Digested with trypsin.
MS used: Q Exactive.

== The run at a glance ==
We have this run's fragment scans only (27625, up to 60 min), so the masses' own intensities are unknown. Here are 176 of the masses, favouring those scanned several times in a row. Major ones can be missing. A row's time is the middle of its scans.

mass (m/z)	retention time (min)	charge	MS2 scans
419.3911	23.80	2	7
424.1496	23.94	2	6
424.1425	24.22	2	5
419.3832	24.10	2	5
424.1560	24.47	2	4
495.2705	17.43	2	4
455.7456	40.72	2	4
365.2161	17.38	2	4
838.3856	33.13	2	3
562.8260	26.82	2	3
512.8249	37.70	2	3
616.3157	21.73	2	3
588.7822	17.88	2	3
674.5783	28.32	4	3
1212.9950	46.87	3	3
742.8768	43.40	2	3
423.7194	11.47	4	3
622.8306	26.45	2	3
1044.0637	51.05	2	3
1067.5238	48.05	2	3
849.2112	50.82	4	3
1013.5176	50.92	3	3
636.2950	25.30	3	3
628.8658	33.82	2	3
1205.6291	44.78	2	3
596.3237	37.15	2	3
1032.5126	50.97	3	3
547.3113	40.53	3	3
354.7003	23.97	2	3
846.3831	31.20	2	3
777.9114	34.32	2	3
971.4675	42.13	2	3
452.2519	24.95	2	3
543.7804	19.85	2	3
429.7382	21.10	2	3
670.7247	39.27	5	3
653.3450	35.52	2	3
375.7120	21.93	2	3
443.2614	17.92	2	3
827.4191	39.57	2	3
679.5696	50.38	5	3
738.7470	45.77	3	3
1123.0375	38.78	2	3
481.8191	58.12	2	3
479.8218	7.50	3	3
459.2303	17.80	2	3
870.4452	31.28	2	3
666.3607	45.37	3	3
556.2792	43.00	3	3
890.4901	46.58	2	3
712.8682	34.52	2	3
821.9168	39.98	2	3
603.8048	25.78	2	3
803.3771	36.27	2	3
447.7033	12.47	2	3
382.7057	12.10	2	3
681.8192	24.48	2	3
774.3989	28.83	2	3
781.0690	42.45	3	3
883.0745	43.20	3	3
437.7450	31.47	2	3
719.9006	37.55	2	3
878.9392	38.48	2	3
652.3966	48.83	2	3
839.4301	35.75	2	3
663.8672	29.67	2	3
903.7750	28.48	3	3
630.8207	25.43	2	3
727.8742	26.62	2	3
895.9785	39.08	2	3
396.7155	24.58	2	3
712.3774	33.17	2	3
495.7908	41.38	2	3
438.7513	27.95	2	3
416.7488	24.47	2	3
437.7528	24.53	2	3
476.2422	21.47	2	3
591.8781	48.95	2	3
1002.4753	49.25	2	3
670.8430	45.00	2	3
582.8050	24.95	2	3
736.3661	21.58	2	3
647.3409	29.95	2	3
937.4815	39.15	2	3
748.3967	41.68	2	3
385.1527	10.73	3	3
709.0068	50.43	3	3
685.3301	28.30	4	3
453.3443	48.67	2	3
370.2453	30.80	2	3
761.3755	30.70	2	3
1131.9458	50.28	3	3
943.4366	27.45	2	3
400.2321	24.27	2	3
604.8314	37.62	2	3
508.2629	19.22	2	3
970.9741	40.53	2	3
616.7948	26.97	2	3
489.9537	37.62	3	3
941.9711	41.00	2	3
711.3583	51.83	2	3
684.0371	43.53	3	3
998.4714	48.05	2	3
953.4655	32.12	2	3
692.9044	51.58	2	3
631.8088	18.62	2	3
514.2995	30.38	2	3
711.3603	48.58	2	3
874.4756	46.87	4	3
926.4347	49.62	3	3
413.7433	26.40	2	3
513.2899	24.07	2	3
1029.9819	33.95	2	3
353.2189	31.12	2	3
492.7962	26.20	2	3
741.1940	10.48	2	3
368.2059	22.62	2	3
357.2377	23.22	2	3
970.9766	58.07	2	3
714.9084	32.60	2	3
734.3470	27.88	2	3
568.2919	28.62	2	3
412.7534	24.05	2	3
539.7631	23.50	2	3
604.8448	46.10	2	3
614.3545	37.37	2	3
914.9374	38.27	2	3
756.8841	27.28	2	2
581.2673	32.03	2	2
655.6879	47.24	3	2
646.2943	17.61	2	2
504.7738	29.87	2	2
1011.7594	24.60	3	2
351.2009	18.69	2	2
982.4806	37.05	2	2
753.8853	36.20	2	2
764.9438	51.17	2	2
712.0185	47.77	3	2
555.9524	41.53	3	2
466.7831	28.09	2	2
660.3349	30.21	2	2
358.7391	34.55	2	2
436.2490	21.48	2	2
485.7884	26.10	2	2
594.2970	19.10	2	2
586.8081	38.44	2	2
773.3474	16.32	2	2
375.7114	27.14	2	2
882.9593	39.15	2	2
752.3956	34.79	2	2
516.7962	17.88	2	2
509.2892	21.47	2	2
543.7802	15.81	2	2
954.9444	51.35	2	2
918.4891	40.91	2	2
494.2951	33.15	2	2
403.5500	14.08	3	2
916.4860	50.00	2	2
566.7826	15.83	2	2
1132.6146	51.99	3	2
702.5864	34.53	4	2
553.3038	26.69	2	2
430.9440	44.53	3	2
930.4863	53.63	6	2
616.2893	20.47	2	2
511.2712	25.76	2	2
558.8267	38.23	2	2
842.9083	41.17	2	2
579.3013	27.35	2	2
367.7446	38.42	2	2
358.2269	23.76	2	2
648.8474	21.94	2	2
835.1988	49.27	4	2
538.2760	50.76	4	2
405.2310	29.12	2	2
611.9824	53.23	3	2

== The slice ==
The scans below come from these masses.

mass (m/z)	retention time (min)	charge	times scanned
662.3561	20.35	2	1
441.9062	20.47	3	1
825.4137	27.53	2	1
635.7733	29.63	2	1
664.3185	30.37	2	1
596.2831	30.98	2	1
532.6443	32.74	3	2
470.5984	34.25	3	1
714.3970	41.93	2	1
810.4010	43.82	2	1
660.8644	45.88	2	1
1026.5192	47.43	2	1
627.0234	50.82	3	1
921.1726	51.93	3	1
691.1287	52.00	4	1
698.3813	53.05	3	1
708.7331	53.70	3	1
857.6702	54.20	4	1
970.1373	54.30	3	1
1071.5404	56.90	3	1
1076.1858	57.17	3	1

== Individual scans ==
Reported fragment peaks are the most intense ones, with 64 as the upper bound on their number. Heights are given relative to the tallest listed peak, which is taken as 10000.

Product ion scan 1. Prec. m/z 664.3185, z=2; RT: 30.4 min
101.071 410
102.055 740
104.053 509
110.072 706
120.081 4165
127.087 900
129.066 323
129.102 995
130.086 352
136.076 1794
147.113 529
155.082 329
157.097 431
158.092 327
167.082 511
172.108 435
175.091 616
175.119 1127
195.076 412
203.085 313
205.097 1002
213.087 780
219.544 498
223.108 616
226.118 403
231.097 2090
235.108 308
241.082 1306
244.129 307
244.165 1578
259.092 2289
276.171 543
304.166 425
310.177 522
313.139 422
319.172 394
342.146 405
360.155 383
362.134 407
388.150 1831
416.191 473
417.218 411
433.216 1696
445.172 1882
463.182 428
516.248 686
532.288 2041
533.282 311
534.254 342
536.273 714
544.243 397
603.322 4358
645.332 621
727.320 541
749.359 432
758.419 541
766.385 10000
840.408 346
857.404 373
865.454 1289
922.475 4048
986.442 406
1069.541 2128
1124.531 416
Proposed sequence: EEFGVYAVNSGR
Certainty: secure, 99%
Alternative assignments: none in contention
Annotation: 175.119 [y1 +R], 319.172 [y3 +SG], 433.216 [y4 +N], 532.288 [y5 +V], 603.322 [y6 +A], 766.385 [y7 +Y], 865.454 [y8 +V], 922.475 [y9 +G], 1069.541 [y10 +F], 259.092 [b2 +EE], 463.182 [b4 +FG], 158.092 [y1-NH3], 416.191 [y4-NH3], 749.359 [y7-NH3], 241.082 [b2-H2O], 388.150 [b3-H2O], 445.172 [b4-H2O], 544.243 [b5-H2O], 102.055 [a1], 231.097 [a2], 129.102 [internal GV-CO], 157.097 [internal GV], 205.097 [internal FG], 235.108 [internal YA], 304.166 [internal FGV], 120.081 [immonium F], 136.076 [immonium Y]

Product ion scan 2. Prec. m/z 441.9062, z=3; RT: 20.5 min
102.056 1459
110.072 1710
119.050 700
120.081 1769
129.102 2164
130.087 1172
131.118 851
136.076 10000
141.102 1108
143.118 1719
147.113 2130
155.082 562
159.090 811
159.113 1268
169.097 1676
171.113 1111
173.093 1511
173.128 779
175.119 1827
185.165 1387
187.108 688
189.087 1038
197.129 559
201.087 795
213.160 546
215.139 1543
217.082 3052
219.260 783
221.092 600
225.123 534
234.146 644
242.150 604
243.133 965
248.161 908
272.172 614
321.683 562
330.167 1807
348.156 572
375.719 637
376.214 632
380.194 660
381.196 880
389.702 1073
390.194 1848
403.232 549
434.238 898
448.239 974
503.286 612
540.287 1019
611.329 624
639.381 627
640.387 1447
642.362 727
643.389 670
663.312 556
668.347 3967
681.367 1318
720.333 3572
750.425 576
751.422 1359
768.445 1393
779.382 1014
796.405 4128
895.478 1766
Proposed sequence: VSELVQGAHVER
Certainty: secure, 99%
Alternative assignments: none in contention
Annotation: 175.119 [y1 +R], 403.232 [y3 +VE], 540.287 [y4 +H], 611.329 [y5 +A], 668.347 [y6 +G], 796.405 [y7 +Q], 895.478 [y8 +V], 448.239 [y8++], 187.108 [b2 +VS], 779.382 [y7-NH3], 389.702 [y7-H2O++], 390.194 [y7-NH3++], 169.097 [b2-H2O], 159.113 [a2], 330.167 [internal SEL], 102.056 [immonium E], 110.072 [immonium H]

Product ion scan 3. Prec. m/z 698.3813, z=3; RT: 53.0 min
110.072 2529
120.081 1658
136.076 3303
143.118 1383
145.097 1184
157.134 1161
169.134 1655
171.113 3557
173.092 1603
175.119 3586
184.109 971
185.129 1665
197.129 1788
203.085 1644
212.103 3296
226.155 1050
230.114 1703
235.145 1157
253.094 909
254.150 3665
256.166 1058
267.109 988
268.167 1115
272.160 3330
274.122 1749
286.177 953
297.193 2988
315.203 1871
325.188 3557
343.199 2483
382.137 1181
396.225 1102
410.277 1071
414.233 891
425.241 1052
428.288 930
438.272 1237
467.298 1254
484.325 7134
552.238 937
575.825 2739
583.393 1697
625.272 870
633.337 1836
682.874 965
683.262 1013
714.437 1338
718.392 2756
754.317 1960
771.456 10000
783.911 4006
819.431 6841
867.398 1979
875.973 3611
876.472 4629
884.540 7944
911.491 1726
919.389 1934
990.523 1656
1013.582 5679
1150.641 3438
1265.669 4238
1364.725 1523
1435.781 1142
Proposed sequence: LGTALAMAVDHEIGMVPLVR
Certainty: secure, 99%
Alternative assignments: none in contention
Annotation: 175.119 [y1 +R], 484.325 [y4 +PLV], 583.393 [y5 +V], 714.437 [y6 +M], 771.456 [y7 +G], 884.540 [y8 +I], 1013.582 [y9 +E], 1150.641 [y10 +H], 575.825 [y10++], 1265.669 [y11 +D], 633.337 [y11++], 1364.725 [y12 +V], 682.874 [y12++], 1435.781 [y13 +A], 718.392 [y13++], 783.911 [y14++ +M], 819.431 [y15++ +A], 875.973 [y16++ +L], 911.491 [y17++ +A], 990.523 [y19++ +GT], 171.113 [b2 +LG], 272.160 [b3 +T], 343.199 [b4 +A], 467.298 [y4-NH3], 254.150 [b3-H2O], 325.188 [b4-H2O], 438.272 [b5-H2O], 143.118 [a2], 315.203 [a4], 145.097 [internal TA-CO], 157.134 [internal AL-CO], 169.134 [internal VP-CO], 173.092 [internal TA], 185.129 [internal AL], 197.129 [internal VP], 203.085 [internal AM], 212.103 [internal GTA-H2O], 230.114 [internal GTA], 253.094 [internal DH], 256.166 [internal ALA], 267.109 [internal HE], 268.167 [internal TAL-H2O], 274.122 [internal AMA], 286.177 [internal TAL], 382.137 [internal DHE], 110.072 [immonium H], 876.472 [y16++ M+1]

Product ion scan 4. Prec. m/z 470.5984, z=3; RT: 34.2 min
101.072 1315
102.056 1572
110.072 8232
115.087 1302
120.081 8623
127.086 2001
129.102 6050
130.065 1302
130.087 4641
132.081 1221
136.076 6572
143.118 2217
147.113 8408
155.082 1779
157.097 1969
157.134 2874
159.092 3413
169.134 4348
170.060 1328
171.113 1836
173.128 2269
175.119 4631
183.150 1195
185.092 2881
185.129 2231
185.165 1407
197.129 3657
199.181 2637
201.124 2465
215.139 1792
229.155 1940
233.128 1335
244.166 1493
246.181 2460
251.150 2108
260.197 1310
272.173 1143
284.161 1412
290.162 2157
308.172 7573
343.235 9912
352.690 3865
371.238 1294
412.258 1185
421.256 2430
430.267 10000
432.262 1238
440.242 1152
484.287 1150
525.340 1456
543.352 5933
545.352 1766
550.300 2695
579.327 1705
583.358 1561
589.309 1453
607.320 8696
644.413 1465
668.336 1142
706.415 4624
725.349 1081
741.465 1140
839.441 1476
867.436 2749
Proposed sequence: GLHLEGPYLSPVK
Certainty: secure, 99%
Alternative assignments: none in contention
Annotation: 147.113 [y1 +K], 246.181 [y2 +V], 343.235 [y3 +P], 430.267 [y4 +S], 543.352 [y5 +L], 706.415 [y6 +Y], 171.113 [b2 +GL], 308.172 [b3 +H], 421.256 [b4 +L], 550.300 [b5 +E], 607.320 [b6 +G], 352.690 [b7++ +P], 867.436 [b8 +Y], 129.102 [y1-H2O], 130.087 [y1-NH3], 229.155 [y2-NH3], 412.258 [y4-H2O], 525.340 [y5-H2O], 290.162 [b3-H2O], 589.309 [b6-H2O], 143.118 [a2], 579.327 [a6], 839.441 [a8], 127.086 [internal GP-CO], 155.082 [internal GP], 157.097 [internal SP-CO], 169.134 [internal PV-CO], 173.128 [internal LS-CO], 185.092 [internal SP], 197.129 [internal PV], 201.124 [internal LS], 251.150 [internal LH], 284.161 [internal SPV], 102.056 [immonium E], 110.072 [immonium H], 136.076 [immonium Y]

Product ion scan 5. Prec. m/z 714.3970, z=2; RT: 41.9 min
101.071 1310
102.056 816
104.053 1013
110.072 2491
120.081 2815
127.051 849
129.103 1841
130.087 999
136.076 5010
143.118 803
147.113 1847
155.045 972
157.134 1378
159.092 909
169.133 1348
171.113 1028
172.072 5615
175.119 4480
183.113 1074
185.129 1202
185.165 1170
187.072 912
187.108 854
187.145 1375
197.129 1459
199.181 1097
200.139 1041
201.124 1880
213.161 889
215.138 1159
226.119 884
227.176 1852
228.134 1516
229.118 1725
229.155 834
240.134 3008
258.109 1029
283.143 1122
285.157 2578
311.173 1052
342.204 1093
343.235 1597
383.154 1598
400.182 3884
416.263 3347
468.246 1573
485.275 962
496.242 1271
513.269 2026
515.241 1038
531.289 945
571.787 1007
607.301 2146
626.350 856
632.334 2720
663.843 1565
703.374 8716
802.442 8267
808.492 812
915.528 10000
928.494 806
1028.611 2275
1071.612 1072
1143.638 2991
Proposed sequence: GNLDILVATDVAAR
Certainty: secure, 99%
Alternative assignments: none in contention
Annotation: 175.119 [y1 +R], 416.263 [y4 +VAA], 531.289 [y5 +D], 632.334 [y6 +T], 703.374 [y7 +A], 802.442 [y8 +V], 915.528 [y9 +L], 1028.611 [y10 +I], 1143.638 [y11 +D], 172.072 [b2 +GN], 285.157 [b3 +L], 400.182 [b4 +D], 513.269 [b5 +I], 626.350 [b6 +L], 155.045 [b2-NH3], 383.154 [b4-NH3], 496.242 [b5-NH3], 485.275 [a5], 143.118 [internal VA-CO], 171.113 [internal VA], 185.165 [internal LV-CO], 199.181 [internal IL-CO], 200.139 [internal NL-CO], 201.124 [internal LD-CO], 213.161 [internal LV], 227.176 [internal IL], 228.134 [internal NL], 229.118 [internal LD], 342.204 [internal LDI]

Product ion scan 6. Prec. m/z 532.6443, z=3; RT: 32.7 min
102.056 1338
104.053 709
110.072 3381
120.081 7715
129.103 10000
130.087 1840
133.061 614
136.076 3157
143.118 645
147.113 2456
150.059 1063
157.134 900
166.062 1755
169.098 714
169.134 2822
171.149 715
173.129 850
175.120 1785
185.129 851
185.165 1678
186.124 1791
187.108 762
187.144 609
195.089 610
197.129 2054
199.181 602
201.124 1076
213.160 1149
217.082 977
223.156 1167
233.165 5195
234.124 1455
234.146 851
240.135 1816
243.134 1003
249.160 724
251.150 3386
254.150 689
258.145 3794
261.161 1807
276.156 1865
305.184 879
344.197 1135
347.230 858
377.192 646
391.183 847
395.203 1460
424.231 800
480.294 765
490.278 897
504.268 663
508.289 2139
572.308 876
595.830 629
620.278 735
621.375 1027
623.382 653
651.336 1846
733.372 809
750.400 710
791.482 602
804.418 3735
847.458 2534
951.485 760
Proposed sequence: LHGSLIKPVFLDEK
Certainty: secure, 99%
Alternative assignments: none in contention
Annotation: 147.113 [y1 +K], 276.156 [y2 +E], 391.183 [y3 +D], 504.268 [y4 +L], 651.336 [y5 +F], 750.400 [y6 +V], 847.458 [y7 +P], 424.231 [y7++], 251.150 [b2 +LH], 395.203 [b4 +GS], 508.289 [b5 +L], 621.375 [b6 +I], 129.103 [y1-H2O], 130.087 [y1-NH3], 258.145 [y2-H2O], 733.372 [y6-NH3], 377.192 [b4-H2O], 490.278 [b5-H2O], 223.156 [a2], 480.294 [a5], 344.197 [internal PVF], 572.308 [internal PVFLD], 102.056 [immonium E], 110.072 [immonium H], 120.081 [immonium F]

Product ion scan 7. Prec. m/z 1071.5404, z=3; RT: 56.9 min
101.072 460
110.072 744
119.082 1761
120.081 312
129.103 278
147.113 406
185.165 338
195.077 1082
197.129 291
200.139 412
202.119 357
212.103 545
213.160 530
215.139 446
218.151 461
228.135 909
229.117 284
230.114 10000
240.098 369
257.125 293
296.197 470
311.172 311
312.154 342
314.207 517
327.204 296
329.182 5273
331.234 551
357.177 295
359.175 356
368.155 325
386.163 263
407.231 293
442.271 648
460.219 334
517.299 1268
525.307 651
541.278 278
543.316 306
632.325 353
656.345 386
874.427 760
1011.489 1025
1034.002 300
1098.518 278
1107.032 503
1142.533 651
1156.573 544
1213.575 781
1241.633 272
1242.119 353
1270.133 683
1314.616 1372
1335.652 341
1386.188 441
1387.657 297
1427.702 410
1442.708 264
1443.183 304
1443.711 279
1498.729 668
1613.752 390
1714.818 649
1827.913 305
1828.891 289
Proposed sequence: TQVLTMGGLVEQQLTDAITAMHNQDGELAK
Certainty: secure, 99%
Alternative assignments: none in contention
Annotation: 147.113 [y1 +K], 218.151 [y2 +A], 331.234 [y3 +L], 517.299 [y5 +GE], 632.325 [y6 +D], 874.427 [y8 +NQ], 1011.489 [y9 +H], 1142.533 [y10 +M], 1213.575 [y11 +A], 1314.616 [y12 +T], 1427.702 [y13 +I], 1498.729 [y14 +A], 1613.752 [y15 +D], 1714.818 [y16 +T], 1827.913 [y17 +L], 1107.032 [y20++ +EQQ], 1156.573 [y21++ +V], 1241.633 [y23++ +GL], 1270.133 [y24++ +G], 1335.652 [y25++ +M], 1386.188 [y26++ +T], 1442.708 [y27++ +L], 230.114 [b2 +TQ], 329.182 [b3 +V], 442.271 [b4 +L], 543.316 [b5 +T], 129.103 [y1-H2O], 200.139 [y2-H2O], 314.207 [y3-NH3], 1034.002 [y19-NH3++], 1098.518 [y20-NH3++], 212.103 [b2-H2O], 311.172 [b3-H2O], 312.154 [b3-NH3], 525.307 [b5-H2O], 656.345 [b6-H2O], 202.119 [a2], 185.165 [internal VL-CO], 197.129 [internal LT-H2O], 213.160 [internal VL], 215.139 [internal LT], 228.135 [internal QV], 229.117 [internal VE], 257.125 [internal QQ], 327.204 [internal GGLV], 357.177 [internal VEQ], 359.175 [internal MGGL], 101.072 [immonium Q], 110.072 [immonium H]

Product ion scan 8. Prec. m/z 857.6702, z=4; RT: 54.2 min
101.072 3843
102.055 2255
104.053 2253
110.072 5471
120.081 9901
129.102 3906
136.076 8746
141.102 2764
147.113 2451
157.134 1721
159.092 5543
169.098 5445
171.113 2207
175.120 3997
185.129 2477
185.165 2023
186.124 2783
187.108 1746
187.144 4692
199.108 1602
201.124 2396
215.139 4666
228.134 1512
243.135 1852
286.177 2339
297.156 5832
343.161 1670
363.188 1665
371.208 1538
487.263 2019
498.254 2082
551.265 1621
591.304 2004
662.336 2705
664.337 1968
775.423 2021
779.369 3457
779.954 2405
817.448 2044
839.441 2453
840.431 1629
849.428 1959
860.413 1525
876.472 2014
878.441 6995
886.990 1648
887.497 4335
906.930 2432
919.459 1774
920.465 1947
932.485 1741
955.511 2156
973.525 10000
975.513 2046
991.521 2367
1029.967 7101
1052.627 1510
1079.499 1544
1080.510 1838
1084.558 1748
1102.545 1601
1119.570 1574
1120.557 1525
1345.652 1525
Proposed sequence: LAWFYQTVHHDLWDMDVPAQPTLADITDK via the M+1 peak
Certainty: probable, 90%
Alternative assignments: none in contention
Annotation: 147.113 [y1 +K], 363.188 [y3 +TD], 591.304 [y5 +DI], 662.336 [y6 +A], 775.423 [y7 +L], 876.472 [y8 +T], 973.525 [y9 +P], 487.263 [y9++], 185.129 [b2 +LA], 371.208 [b3 +W], 849.428 [b13++], 906.930 [b14++ +D], 1029.967 [b16++ +MD], 1079.499 [b17++ +V], 129.102 [y1-H2O], 955.511 [y9-H2O], 1084.558 [y10-NH3], 157.134 [a2], 141.102 [internal PA-CO], 169.098 [internal PA], 171.113 [internal PT-CO], 187.144 [internal TL-CO], 199.108 [internal PT], 201.124 [internal TV], 215.139 [internal TL], 286.177 [internal TLA], 297.156 [internal PAQ], 498.254 [internal PTLAD], 101.072 [immonium Q], 104.053 [immonium M], 110.072 [immonium H], 120.081 [immonium F], 136.076 [immonium Y], 159.092 [immonium W]

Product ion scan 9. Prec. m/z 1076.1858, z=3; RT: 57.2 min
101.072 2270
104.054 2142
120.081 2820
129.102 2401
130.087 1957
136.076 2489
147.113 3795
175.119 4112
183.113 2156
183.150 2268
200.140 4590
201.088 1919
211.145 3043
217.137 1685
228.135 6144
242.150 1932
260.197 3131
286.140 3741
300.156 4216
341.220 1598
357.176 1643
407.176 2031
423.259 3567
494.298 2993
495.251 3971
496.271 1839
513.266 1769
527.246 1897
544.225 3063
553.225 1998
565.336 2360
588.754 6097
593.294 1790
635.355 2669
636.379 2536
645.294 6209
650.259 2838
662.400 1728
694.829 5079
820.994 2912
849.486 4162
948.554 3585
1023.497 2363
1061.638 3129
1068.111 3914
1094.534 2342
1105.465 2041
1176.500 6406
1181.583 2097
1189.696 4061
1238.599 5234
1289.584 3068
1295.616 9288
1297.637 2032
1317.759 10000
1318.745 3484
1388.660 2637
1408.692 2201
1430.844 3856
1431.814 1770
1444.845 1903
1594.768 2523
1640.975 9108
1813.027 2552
Proposed sequence: MFQQDPQTEAIVMIGEIGGSAEEEAAAYIK
Certainty: secure, 99%
Alternative assignments: none in contention
Annotation: 147.113 [y1 +K], 260.197 [y2 +I], 423.259 [y3 +Y], 494.298 [y4 +A], 565.336 [y5 +A], 636.379 [y6 +A], 1023.497 [y9 +EEE], 1094.534 [y10 +A], 1181.583 [y11 +S], 1238.599 [y12 +G], 1295.616 [y13 +G], 1408.692 [y14 +I], 1594.768 [y16 +GE], 407.176 [b3 +MFQ], 650.259 [b5 +QD], 1105.465 [b9], 1176.500 [b10 +A], 1289.584 [b11 +I], 1388.660 [b12 +V], 129.102 [y1-H2O], 130.087 [y1-NH3], 228.135 [internal IGG], 300.156 [internal IGE], 357.176 [internal GEIG], 527.246 [internal PQTEA], 101.072 [immonium Q], 104.054 [immonium M], 120.081 [immonium F], 136.076 [immonium Y]

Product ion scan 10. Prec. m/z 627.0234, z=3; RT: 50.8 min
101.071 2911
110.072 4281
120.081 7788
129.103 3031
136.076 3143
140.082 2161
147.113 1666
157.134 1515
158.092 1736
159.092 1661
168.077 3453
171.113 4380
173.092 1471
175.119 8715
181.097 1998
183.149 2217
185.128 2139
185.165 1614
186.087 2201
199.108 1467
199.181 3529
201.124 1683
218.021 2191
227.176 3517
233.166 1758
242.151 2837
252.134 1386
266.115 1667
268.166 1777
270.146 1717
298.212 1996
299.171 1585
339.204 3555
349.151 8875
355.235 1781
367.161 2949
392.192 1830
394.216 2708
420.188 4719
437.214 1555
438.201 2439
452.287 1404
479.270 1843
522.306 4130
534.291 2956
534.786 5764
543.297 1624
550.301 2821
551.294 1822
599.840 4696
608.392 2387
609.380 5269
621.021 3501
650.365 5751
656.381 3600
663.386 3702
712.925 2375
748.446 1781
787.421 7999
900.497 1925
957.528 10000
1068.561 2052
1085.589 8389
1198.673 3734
Proposed sequence: QGPTALLIQGLHQSLFR
Certainty: secure, 99%
Alternative assignments: none in contention
Annotation: 175.119 [y1 +R], 522.306 [y4 +SLF], 650.365 [y5 +Q], 787.421 [y6 +H], 394.216 [y6++], 957.528 [y8 +GL], 479.270 [y8++], 1085.589 [y9 +Q], 543.297 [y9++], 1198.673 [y10 +I], 599.840 [y10++], 656.381 [y11++ +L], 712.925 [y12++ +L], 748.446 [y13++ +A], 186.087 [b2 +QG], 1068.561 [y9-NH3], 534.291 [y9-H2O++], 534.786 [y9-NH3++], 168.077 [b2-H2O], 266.115 [b3-NH3], 367.161 [b4-NH3], 437.214 [b5-H2O], 438.201 [b5-NH3], 550.301 [b6-H2O], 663.386 [b7-H2O], 101.071 [a1], 158.092 [a2], 621.021 [parent-H2O+++], 157.134 [internal AL-CO], 171.113 [internal GL], 173.092 [internal TA], 181.097 [internal PT-H2O], 185.128 [internal AL], 199.108 [internal PT], 199.181 [internal LL-CO], 201.124 [internal SL], 227.176 [internal LL], 242.151 [internal IQ], 252.134 [internal PTA-H2O], 270.146 [internal PTA], 298.212 [internal ALL], 299.171 [internal IQG], 355.235 [internal LIQ], 110.072 [immonium H], 120.081 [immonium F]

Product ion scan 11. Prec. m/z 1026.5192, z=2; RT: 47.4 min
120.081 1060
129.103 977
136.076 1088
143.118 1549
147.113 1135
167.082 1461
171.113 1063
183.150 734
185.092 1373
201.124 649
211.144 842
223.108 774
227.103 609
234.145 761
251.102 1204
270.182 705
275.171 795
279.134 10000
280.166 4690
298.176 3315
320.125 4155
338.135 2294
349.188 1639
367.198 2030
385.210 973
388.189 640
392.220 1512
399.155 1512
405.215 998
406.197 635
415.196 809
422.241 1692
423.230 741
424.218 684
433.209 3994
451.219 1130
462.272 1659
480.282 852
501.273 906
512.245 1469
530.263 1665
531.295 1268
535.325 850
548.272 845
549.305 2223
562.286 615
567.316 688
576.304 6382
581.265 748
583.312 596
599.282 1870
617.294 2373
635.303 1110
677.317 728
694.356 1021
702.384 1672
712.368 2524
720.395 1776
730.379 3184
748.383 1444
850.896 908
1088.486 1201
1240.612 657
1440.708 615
Proposed sequence: LPEGDVTVDINWSSLNYK via the M+2 peak
Certainty: outside chance, 25%
Alternative assignments: none in contention
Annotation: 147.113 [y1 +K], 424.218 [y3 +NY], 211.144 [b2 +LP], 512.245 [b5 +EGD], 129.103 [y1-H2O], 183.150 [a2], 136.076 [immonium Y]

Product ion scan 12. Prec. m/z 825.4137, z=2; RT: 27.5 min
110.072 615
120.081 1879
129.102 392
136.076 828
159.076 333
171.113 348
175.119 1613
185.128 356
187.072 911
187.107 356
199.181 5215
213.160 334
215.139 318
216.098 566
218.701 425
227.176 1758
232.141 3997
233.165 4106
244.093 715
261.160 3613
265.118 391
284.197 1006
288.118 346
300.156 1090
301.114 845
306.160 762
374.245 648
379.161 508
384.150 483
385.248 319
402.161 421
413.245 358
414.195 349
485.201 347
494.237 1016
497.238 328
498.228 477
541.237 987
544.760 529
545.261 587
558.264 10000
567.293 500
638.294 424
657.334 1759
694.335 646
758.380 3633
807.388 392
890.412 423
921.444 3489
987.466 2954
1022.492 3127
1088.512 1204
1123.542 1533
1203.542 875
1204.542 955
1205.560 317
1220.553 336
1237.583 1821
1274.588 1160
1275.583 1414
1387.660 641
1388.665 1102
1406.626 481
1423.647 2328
Proposed sequence: LIGENTTYTVPNDGR
Certainty: secure, 99%
Alternative assignments: none in contention
Annotation: 175.119 [y1 +R], 232.141 [y2 +G], 558.264 [y5 +PND], 657.334 [y6 +V], 758.380 [y7 +T], 921.444 [y8 +Y], 1022.492 [y9 +T], 1123.542 [y10 +T], 1237.583 [y11 +N], 1423.647 [y13 +GE], 227.176 [b2 +LI], 284.197 [b3 +G], 413.245 [b4 +E], 541.237 [y5-NH3], 1220.553 [y11-NH3], 1406.626 [y13-NH3], 199.181 [a2], 385.248 [a4], 159.076 [internal GE-CO], 171.113 [internal IG], 187.072 [internal GE], 216.098 [internal NT], 244.093 [internal EN], 265.118 [internal TY], 300.156 [internal IGE], 301.114 [internal GEN], 384.150 [internal PNDG], 402.161 [internal GENT], 136.076 [immonium Y]

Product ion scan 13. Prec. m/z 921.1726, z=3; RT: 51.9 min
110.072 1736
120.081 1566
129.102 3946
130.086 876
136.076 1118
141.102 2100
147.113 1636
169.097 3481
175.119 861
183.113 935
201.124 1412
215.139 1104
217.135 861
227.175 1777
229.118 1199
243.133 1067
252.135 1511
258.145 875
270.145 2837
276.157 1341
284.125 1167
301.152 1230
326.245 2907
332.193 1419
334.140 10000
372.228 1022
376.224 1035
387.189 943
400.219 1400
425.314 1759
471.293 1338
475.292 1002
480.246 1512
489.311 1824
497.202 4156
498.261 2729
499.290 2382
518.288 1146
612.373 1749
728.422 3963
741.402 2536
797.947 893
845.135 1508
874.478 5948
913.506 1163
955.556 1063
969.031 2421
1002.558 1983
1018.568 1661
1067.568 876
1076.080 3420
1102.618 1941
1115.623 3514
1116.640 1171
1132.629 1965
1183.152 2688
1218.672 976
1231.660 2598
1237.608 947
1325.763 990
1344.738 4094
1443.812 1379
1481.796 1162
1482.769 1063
Proposed sequence: LDPATLDVTQIIHNDIKPFGAAVNAK
Certainty: secure, 99%
Alternative assignments: none in contention
Annotation: 147.113 [y1 +K], 332.193 [y3 +NA], 874.478 [y9], 1002.558 [y10 +K], 1344.738 [y13 +NDI], 1481.796 [y14 +H], 741.402 [y14++], 797.947 [y15++ +I], 969.031 [y18++ +TQI], 1018.568 [y19++ +V], 1076.080 [y20++ +D], 1132.629 [y21++ +L], 1183.152 [y22++ +T], 1218.672 [y23++ +A], 845.135 [y24+++ +P], 229.118 [b2 +LD], 498.261 [b5 +PAT], 129.102 [y1-H2O], 130.086 [y1-NH3], 1067.568 [y20-NH3++], 480.246 [b5-H2O], 201.124 [a2], 252.135 [internal PAT-H2O], 270.145 [internal PAT], 284.125 [internal DPA], 110.072 [immonium H], 120.081 [immonium F]
Likely interfering peptide: KGDVVIEFNLPLLEEK, charge 2, m/z 922.02; its peaks: 276.157 [y2], 301.152 [b3], 400.219 [b4], 499.290 [b5], 612.373 [b6], 728.422 [y6], 1102.618 [y9], 1231.660 [y10], 1443.812 [y12]

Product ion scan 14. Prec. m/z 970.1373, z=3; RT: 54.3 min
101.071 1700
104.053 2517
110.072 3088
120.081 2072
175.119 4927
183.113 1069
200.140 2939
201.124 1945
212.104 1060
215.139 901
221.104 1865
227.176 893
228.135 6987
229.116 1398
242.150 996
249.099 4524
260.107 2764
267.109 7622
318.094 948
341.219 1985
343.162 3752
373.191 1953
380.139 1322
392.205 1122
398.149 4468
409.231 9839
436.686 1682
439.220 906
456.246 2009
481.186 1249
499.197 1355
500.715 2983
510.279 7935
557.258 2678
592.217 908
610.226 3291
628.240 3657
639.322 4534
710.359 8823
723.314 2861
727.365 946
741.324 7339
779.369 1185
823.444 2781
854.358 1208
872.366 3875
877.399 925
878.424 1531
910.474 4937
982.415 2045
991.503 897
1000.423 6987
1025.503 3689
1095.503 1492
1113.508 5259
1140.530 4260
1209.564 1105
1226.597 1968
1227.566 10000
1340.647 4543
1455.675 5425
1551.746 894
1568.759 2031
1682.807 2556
Proposed sequence: EHMTEIMQLLNLDLSDDSLAETPHR
Certainty: secure, 99%
Alternative assignments: none in contention
Annotation: 175.119 [y1 +R], 409.231 [y3 +PH], 510.279 [y4 +T], 639.322 [y5 +E], 710.359 [y6 +A], 823.444 [y7 +L], 910.474 [y8 +S], 1025.503 [y9 +D], 1140.530 [y10 +D], 1227.566 [y11 +S], 1455.675 [y13 +DL], 1682.807 [y15 +NL], 267.109 [b2 +EH], 398.149 [b3 +M], 499.197 [b4 +T], 628.240 [b5 +E], 741.324 [b6 +I], 872.366 [b7 +M], 436.686 [b7++], 1000.423 [b8 +Q], 500.715 [b8++], 1113.508 [b9 +L], 557.258 [b9++], 1226.597 [b10 +L], 1340.647 [b11 +N], 727.365 [b12++ +L], 1568.759 [b13 +D], 392.205 [y3-NH3], 249.099 [b2-H2O], 380.139 [b3-H2O], 481.186 [b4-H2O], 610.226 [b5-H2O], 723.314 [b6-H2O], 854.358 [b7-H2O], 982.415 [b8-H2O], 1095.503 [b9-H2O], 1209.564 [b10-NH3], 183.113 [internal LS-H2O], 200.140 [internal LN-CO], 201.124 [internal LS], 227.176 [internal LL], 228.135 [internal LN], 242.150 [internal QL], 260.107 [internal MQ], 318.094 [internal SDD], 341.219 [internal LLN], 343.162 [internal NLD], 373.191 [internal IMQ], 456.246 [internal LNLD], 101.071 [immonium Q], 104.053 [immonium M], 110.072 [immonium H]

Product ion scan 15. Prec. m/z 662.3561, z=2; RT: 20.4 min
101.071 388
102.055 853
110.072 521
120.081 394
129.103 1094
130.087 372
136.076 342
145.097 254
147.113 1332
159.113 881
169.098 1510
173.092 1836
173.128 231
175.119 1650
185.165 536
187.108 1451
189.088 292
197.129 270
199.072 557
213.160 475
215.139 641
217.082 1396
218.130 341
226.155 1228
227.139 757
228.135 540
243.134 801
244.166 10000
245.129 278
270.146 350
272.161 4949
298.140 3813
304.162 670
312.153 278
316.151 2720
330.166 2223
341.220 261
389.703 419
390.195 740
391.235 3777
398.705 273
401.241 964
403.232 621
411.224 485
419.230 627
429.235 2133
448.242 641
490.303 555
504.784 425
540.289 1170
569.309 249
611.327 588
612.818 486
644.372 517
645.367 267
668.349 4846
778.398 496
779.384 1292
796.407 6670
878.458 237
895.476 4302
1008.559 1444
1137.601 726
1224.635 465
Same neutral mass as scan 2, at another charge and at about the same time. The peaks in common include scan 2's y1, y3, y4, y5, y6, y7, y8 and y8++.
Proposed sequence: VSELVQGAHVER
Certainty: secure, 99%
Alternative assignments: none in contention
Annotation: 175.119 [y1 +R], 304.162 [y2 +E], 403.232 [y3 +V], 540.289 [y4 +H], 611.327 [y5 +A], 668.349 [y6 +G], 796.407 [y7 +Q], 398.705 [y7++], 895.476 [y8 +V], 448.242 [y8++], 1008.559 [y9 +L], 504.784 [y9++], 1137.601 [y10 +E], 569.309 [y10++], 1224.635 [y11 +S], 612.818 [y11++], 187.108 [b2 +VS], 316.151 [b3 +E], 429.235 [b4 +L], 778.398 [y7-H2O], 779.384 [y7-NH3], 389.703 [y7-H2O++], 390.195 [y7-NH3++], 169.098 [b2-H2O], 298.140 [b3-H2O], 411.224 [b4-H2O], 159.113 [a2], 401.241 [a4], 185.165 [internal LV-CO], 189.088 [internal SE-CO], 199.072 [internal SE-H2O], 213.160 [internal LV], 215.139 [internal EL-CO], 217.082 [internal SE], 228.135 [internal VQ], 243.134 [internal EL], 312.153 [internal SEL-H2O], 330.166 [internal SEL], 341.220 [internal LVQ], 101.071 [immonium Q], 102.055 [immonium E], 110.072 [immonium H]

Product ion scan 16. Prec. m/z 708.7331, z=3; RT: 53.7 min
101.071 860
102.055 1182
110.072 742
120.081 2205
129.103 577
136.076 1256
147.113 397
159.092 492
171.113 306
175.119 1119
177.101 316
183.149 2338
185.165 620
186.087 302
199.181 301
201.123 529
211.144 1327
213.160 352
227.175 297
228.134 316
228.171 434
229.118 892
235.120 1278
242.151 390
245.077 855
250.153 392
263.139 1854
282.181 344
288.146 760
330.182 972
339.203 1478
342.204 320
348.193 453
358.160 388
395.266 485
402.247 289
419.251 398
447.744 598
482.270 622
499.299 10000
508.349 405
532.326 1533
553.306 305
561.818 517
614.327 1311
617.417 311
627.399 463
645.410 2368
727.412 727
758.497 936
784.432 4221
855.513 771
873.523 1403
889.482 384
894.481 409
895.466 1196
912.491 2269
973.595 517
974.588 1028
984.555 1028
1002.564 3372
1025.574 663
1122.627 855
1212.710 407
Proposed sequence: HPALLILDEPLQGLDPLNR
Certainty: secure, 99%
Alternative assignments: none in contention
Annotation: 175.119 [y1 +R], 402.247 [y3 +LN], 499.299 [y4 +P], 250.153 [y4++], 614.327 [y5 +D], 727.412 [y6 +L], 784.432 [y7 +G], 912.491 [y8 +Q], 1025.574 [y9 +L], 1122.627 [y10 +P], 561.818 [y10++], 235.120 [b2 +HP], 532.326 [b5 +ALL], 645.410 [b6 +I], 758.497 [b7 +L], 873.523 [b8 +D], 1002.564 [b9 +E], 1212.710 [b11 +PL], 482.270 [y4-NH3], 894.481 [y8-H2O], 895.466 [y8-NH3], 447.744 [y8-H2O++], 553.306 [y10-NH3++], 288.146 [b3-H2O], 627.399 [b6-H2O], 855.513 [b8-H2O], 984.555 [b9-H2O], 617.417 [a6], 171.113 [internal GL], 183.149 [internal PL-CO], 186.087 [internal QG], 199.181 [internal LL-CO], 201.123 [internal LD-CO], 211.144 [internal PL], 227.175 [internal LL], 228.134 [internal LN], 229.118 [internal LD], 242.151 [internal LQ], 245.077 [internal DE], 282.181 [internal PAL], 339.203 [internal PLQ], 342.204 [internal ILD], 358.160 [internal LDE], 395.266 [internal PALL], 508.349 [internal PALLI], 101.071 [immonium Q], 102.055 [immonium E], 110.072 [immonium H]

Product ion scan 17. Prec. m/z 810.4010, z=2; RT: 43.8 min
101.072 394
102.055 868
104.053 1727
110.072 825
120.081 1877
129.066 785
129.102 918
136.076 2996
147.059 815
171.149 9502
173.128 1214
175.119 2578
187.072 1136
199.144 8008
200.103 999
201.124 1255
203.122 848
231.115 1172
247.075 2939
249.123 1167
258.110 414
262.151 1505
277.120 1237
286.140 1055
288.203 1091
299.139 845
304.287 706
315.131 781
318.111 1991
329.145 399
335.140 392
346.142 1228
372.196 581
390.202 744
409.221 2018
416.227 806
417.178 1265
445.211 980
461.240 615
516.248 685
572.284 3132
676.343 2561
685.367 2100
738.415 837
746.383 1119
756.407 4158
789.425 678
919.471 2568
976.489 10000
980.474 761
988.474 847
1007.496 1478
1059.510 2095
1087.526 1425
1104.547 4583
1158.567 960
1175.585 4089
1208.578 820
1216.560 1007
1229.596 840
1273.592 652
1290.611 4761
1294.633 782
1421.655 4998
Proposed sequence: VVMDAQGYALYFSR
Certainty: secure, 99%
Alternative assignments: none in contention
Annotation: 175.119 [y1 +R], 262.151 [y2 +S], 409.221 [y3 +F], 572.284 [y4 +Y], 685.367 [y5 +L], 756.407 [y6 +A], 919.471 [y7 +Y], 976.489 [y8 +G], 1104.547 [y9 +Q], 1175.585 [y10 +A], 1290.611 [y11 +D], 1421.655 [y12 +M], 199.144 [b2 +VV], 445.211 [b4 +MD], 516.248 [b5 +A], 1087.526 [y9-NH3], 1158.567 [y10-NH3], 1273.592 [y11-NH3], 171.149 [a2], 187.072 [internal DA], 200.103 [internal AQ], 203.122 [internal VM-CO], 231.115 [internal VM], 247.075 [internal MD], 315.131 [internal DAQ], 318.111 [internal MDA], 346.142 [internal VMD], 417.178 [internal VMDA], 101.072 [immonium Q], 104.053 [immonium M], 120.081 [immonium F], 136.076 [immonium Y]
Likely interfering peptide: EFIAVAEQAEQDLR, charge 2, m/z 809.91; its peaks: 277.120 [b2], 288.203 [y2], 390.202 [b3], 461.240 [b4], 988.474 [y8], 1059.510 [y9]

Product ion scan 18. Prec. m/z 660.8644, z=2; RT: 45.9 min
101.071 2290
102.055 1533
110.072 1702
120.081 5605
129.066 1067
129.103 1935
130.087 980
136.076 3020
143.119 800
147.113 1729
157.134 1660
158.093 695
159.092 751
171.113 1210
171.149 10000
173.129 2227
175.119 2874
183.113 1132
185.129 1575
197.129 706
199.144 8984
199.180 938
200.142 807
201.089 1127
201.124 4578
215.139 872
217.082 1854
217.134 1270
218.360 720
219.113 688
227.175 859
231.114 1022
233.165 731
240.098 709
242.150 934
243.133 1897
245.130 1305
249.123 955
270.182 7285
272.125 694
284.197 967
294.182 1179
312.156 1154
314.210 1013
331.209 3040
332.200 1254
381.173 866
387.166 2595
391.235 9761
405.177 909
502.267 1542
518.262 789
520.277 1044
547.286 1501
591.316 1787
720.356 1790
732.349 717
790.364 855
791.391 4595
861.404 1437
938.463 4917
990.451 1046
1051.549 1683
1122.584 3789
Proposed sequence: VVALFAEAEPFK
Certainty: secure, 99%
Alternative assignments: none in contention
Annotation: 147.113 [y1 +K], 294.182 [y2 +F], 391.235 [y3 +P], 520.277 [y4 +E], 591.316 [y5 +A], 720.356 [y6 +E], 791.391 [y7 +A], 938.463 [y8 +F], 1051.549 [y9 +L], 1122.584 [y10 +A], 199.144 [b2 +VV], 270.182 [b3 +A], 129.103 [y1-H2O], 130.087 [y1-NH3], 502.267 [y4-H2O], 171.149 [a2], 143.119 [internal VA-CO], 157.134 [internal AL-CO], 171.113 [internal VA], 185.129 [internal AL], 201.089 [internal AE], 217.134 [internal PF-CO], 219.113 [internal FA], 245.130 [internal PF], 272.125 [internal AEA], 284.197 [internal VAL], 332.200 [internal ALF], 102.055 [immonium E], 120.081 [immonium F]

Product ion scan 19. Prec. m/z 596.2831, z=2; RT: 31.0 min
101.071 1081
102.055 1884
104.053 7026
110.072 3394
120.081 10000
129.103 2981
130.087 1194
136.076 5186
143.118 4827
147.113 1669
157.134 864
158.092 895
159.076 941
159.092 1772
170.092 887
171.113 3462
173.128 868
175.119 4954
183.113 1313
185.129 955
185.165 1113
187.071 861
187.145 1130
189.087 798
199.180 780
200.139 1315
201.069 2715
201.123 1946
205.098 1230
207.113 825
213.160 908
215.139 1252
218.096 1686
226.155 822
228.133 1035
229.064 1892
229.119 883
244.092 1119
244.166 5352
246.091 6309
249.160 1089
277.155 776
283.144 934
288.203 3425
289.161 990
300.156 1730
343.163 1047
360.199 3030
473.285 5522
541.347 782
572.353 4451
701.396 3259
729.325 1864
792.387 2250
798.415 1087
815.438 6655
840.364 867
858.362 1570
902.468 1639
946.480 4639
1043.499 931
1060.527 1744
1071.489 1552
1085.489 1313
Proposed sequence: MNMNEVLANR
Certainty: secure, 99%
Alternative assignments: none in contention
Annotation: 175.119 [y1 +R], 289.161 [y2 +N], 360.199 [y3 +A], 473.285 [y4 +L], 572.353 [y5 +V], 701.396 [y6 +E], 815.438 [y7 +N], 946.480 [y8 +M], 1060.527 [y9 +N], 246.091 [b2 +MN], 158.092 [y1-NH3], 798.415 [y7-NH3], 1043.499 [y9-NH3], 229.064 [b2-NH3], 218.096 [a2], 343.163 [internal NEV], 102.055 [immonium E], 104.053 [immonium M]

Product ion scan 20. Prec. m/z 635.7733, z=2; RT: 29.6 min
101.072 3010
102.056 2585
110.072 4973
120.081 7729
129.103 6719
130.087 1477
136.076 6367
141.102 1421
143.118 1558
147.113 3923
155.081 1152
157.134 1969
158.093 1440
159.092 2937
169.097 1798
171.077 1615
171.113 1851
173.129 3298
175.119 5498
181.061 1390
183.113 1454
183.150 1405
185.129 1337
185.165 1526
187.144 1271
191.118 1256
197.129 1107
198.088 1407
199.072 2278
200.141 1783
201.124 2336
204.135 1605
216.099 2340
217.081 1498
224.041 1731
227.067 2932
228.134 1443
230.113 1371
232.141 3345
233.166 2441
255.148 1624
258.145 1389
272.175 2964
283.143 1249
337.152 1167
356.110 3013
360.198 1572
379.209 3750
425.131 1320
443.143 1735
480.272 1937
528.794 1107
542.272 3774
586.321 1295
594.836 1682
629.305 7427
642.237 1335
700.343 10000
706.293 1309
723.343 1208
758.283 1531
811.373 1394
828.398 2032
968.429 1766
Proposed sequence: [Gln->pyro-Glu]-QDESQASYFGR
Certainty: secure, 99%
Alternative assignments: none in contention
Annotation: 175.119 [y1 +R], 232.141 [y2 +G], 379.209 [y3 +F], 542.272 [y4 +Y], 629.305 [y5 +S], 700.343 [y6 +A], 828.398 [y7 +Q], 227.067 [b2 +[Gln->pyro-Glu]-QD], 356.110 [b3 +E], 443.143 [b4 +S], 642.237 [b6 +QA], 158.093 [y1-NH3], 811.373 [y7-NH3], 425.131 [b4-H2O], 199.072 [a2], 198.088 [internal SQ-H2O], 216.099 [internal SQ], 217.081 [internal ES], 101.072 [immonium Q], 102.056 [immonium E], 120.081 [immonium F], 136.076 [immonium Y]

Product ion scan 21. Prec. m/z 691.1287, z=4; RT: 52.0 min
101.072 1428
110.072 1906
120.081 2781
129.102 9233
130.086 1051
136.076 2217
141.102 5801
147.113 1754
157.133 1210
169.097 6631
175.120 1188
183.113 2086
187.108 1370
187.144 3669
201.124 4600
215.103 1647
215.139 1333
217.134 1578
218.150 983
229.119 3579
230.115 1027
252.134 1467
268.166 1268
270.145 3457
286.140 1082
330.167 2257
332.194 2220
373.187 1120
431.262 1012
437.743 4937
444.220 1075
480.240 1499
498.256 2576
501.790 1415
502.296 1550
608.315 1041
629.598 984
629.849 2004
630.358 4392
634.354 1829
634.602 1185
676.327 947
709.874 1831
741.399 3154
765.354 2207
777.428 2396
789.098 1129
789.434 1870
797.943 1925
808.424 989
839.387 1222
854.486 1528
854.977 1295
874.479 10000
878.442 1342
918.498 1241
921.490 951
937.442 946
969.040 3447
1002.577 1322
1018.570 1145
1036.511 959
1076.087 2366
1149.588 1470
Same neutral mass as scan 13, in a different charge state and at about the same time. Shared peaks include scan 13's y3, y9, y10, y14++, y15++, y18++, y19++ and y20++.
Proposed sequence: LDPATLDVTQIIHNDIKPFGAAVNAK
Certainty: secure, 99%
Alternative assignments: none in contention
Annotation: 147.113 [y1 +K], 218.150 [y2 +A], 332.194 [y3 +N], 431.262 [y4 +V], 502.296 [y5 +A], 630.358 [y7 +GA], 777.428 [y8 +F], 874.479 [y9 +P], 437.743 [y9++], 1002.577 [y10 +K], 501.790 [y10++], 741.399 [y14++], 797.943 [y15++ +I], 854.486 [y16++ +I], 969.040 [y18++ +TQ], 1018.570 [y19++ +V], 1076.087 [y20++ +D], 789.098 [y22+++ +TL], 229.119 [b2 +LD], 498.256 [b5 +PAT], 129.102 [y1-H2O], 130.086 [y1-NH3], 789.434 [y15-NH3++], 480.240 [b5-H2O], 201.124 [a2], 141.102 [internal PA-CO], 169.097 [internal PA], 187.108 [internal DV-CO], 187.144 [internal TL-CO], 215.103 [internal DV], 215.139 [internal TL], 230.115 [internal TQ], 252.134 [internal PAT-H2O], 270.145 [internal PAT], 330.167 [internal TLD], 373.187 [internal PFGA], 101.072 [immonium Q], 110.072 [immonium H], 120.081 [immonium F]

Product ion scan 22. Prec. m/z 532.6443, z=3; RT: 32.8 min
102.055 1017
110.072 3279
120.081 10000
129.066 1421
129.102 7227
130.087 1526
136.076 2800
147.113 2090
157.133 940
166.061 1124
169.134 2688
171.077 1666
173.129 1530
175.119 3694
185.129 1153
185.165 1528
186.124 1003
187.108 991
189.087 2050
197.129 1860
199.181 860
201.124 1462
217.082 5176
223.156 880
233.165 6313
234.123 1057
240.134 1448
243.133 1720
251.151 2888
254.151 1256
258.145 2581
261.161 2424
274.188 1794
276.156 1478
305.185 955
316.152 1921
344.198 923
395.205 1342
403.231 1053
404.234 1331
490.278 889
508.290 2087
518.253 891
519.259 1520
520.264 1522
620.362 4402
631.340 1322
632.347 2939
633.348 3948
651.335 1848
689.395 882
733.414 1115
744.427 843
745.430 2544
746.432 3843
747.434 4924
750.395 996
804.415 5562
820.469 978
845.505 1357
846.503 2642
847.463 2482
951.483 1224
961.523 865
The same precursor as scan 6 and at about the same time. Shared peaks include scan 6's b2, b4, b5, y1, y2, y5, y6 and y7.
Proposed sequence: LHGSLIKPVFLDEK
Certainty: secure, 99%
Alternative assignments: none in contention
Annotation: 147.113 [y1 +K], 276.156 [y2 +E], 651.335 [y5 +FLD], 750.395 [y6 +V], 847.463 [y7 +P], 251.151 [b2 +LH], 395.205 [b4 +GS], 508.290 [b5 +L], 129.102 [y1-H2O], 130.087 [y1-NH3], 258.145 [y2-H2O], 733.414 [y13-NH3++], 490.278 [b5-H2O], 223.156 [a2], 344.198 [internal PVF], 102.055 [immonium E], 110.072 [immonium H], 120.081 [immonium F]

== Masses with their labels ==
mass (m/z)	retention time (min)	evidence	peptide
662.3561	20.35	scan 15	VSELVQGAHVER
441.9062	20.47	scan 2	VSELVQGAHVER
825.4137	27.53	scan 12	LIGENTTYTVPNDGR
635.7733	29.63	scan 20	[Gln->pyro-Glu]-QDESQASYFGR
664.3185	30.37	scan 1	EEFGVYAVNSGR
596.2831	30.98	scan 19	MNMNEVLANR
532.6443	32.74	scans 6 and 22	LHGSLIKPVFLDEK
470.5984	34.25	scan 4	GLHLEGPYLSPVK
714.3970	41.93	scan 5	GNLDILVATDVAAR
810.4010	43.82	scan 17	VVMDAQGYALYFSR
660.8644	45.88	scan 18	VVALFAEAEPFK
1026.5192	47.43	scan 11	LPEGDVTVDINWSSLNYK via the M+2 peak (only a guess)
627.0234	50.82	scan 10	QGPTALLIQGLHQSLFR
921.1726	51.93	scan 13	LDPATLDVTQIIHNDIKPFGAAVNAK
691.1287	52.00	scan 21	LDPATLDVTQIIHNDIKPFGAAVNAK
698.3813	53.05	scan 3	LGTALAMAVDHEIGMVPLVR
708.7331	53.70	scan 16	HPALLILDEPLQGLDPLNR
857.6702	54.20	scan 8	LAWFYQTVHHDLWDMDVPAQPTLADITDK via the M+1 peak
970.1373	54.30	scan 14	EHMTEIMQLLNLDLSDDSLAETPHR
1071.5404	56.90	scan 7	TQVLTMGGLVEQQLTDAITAMHNQDGELAK
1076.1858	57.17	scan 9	MFQQDPQTEAIVMIGEIGGSAEEEAAAYIK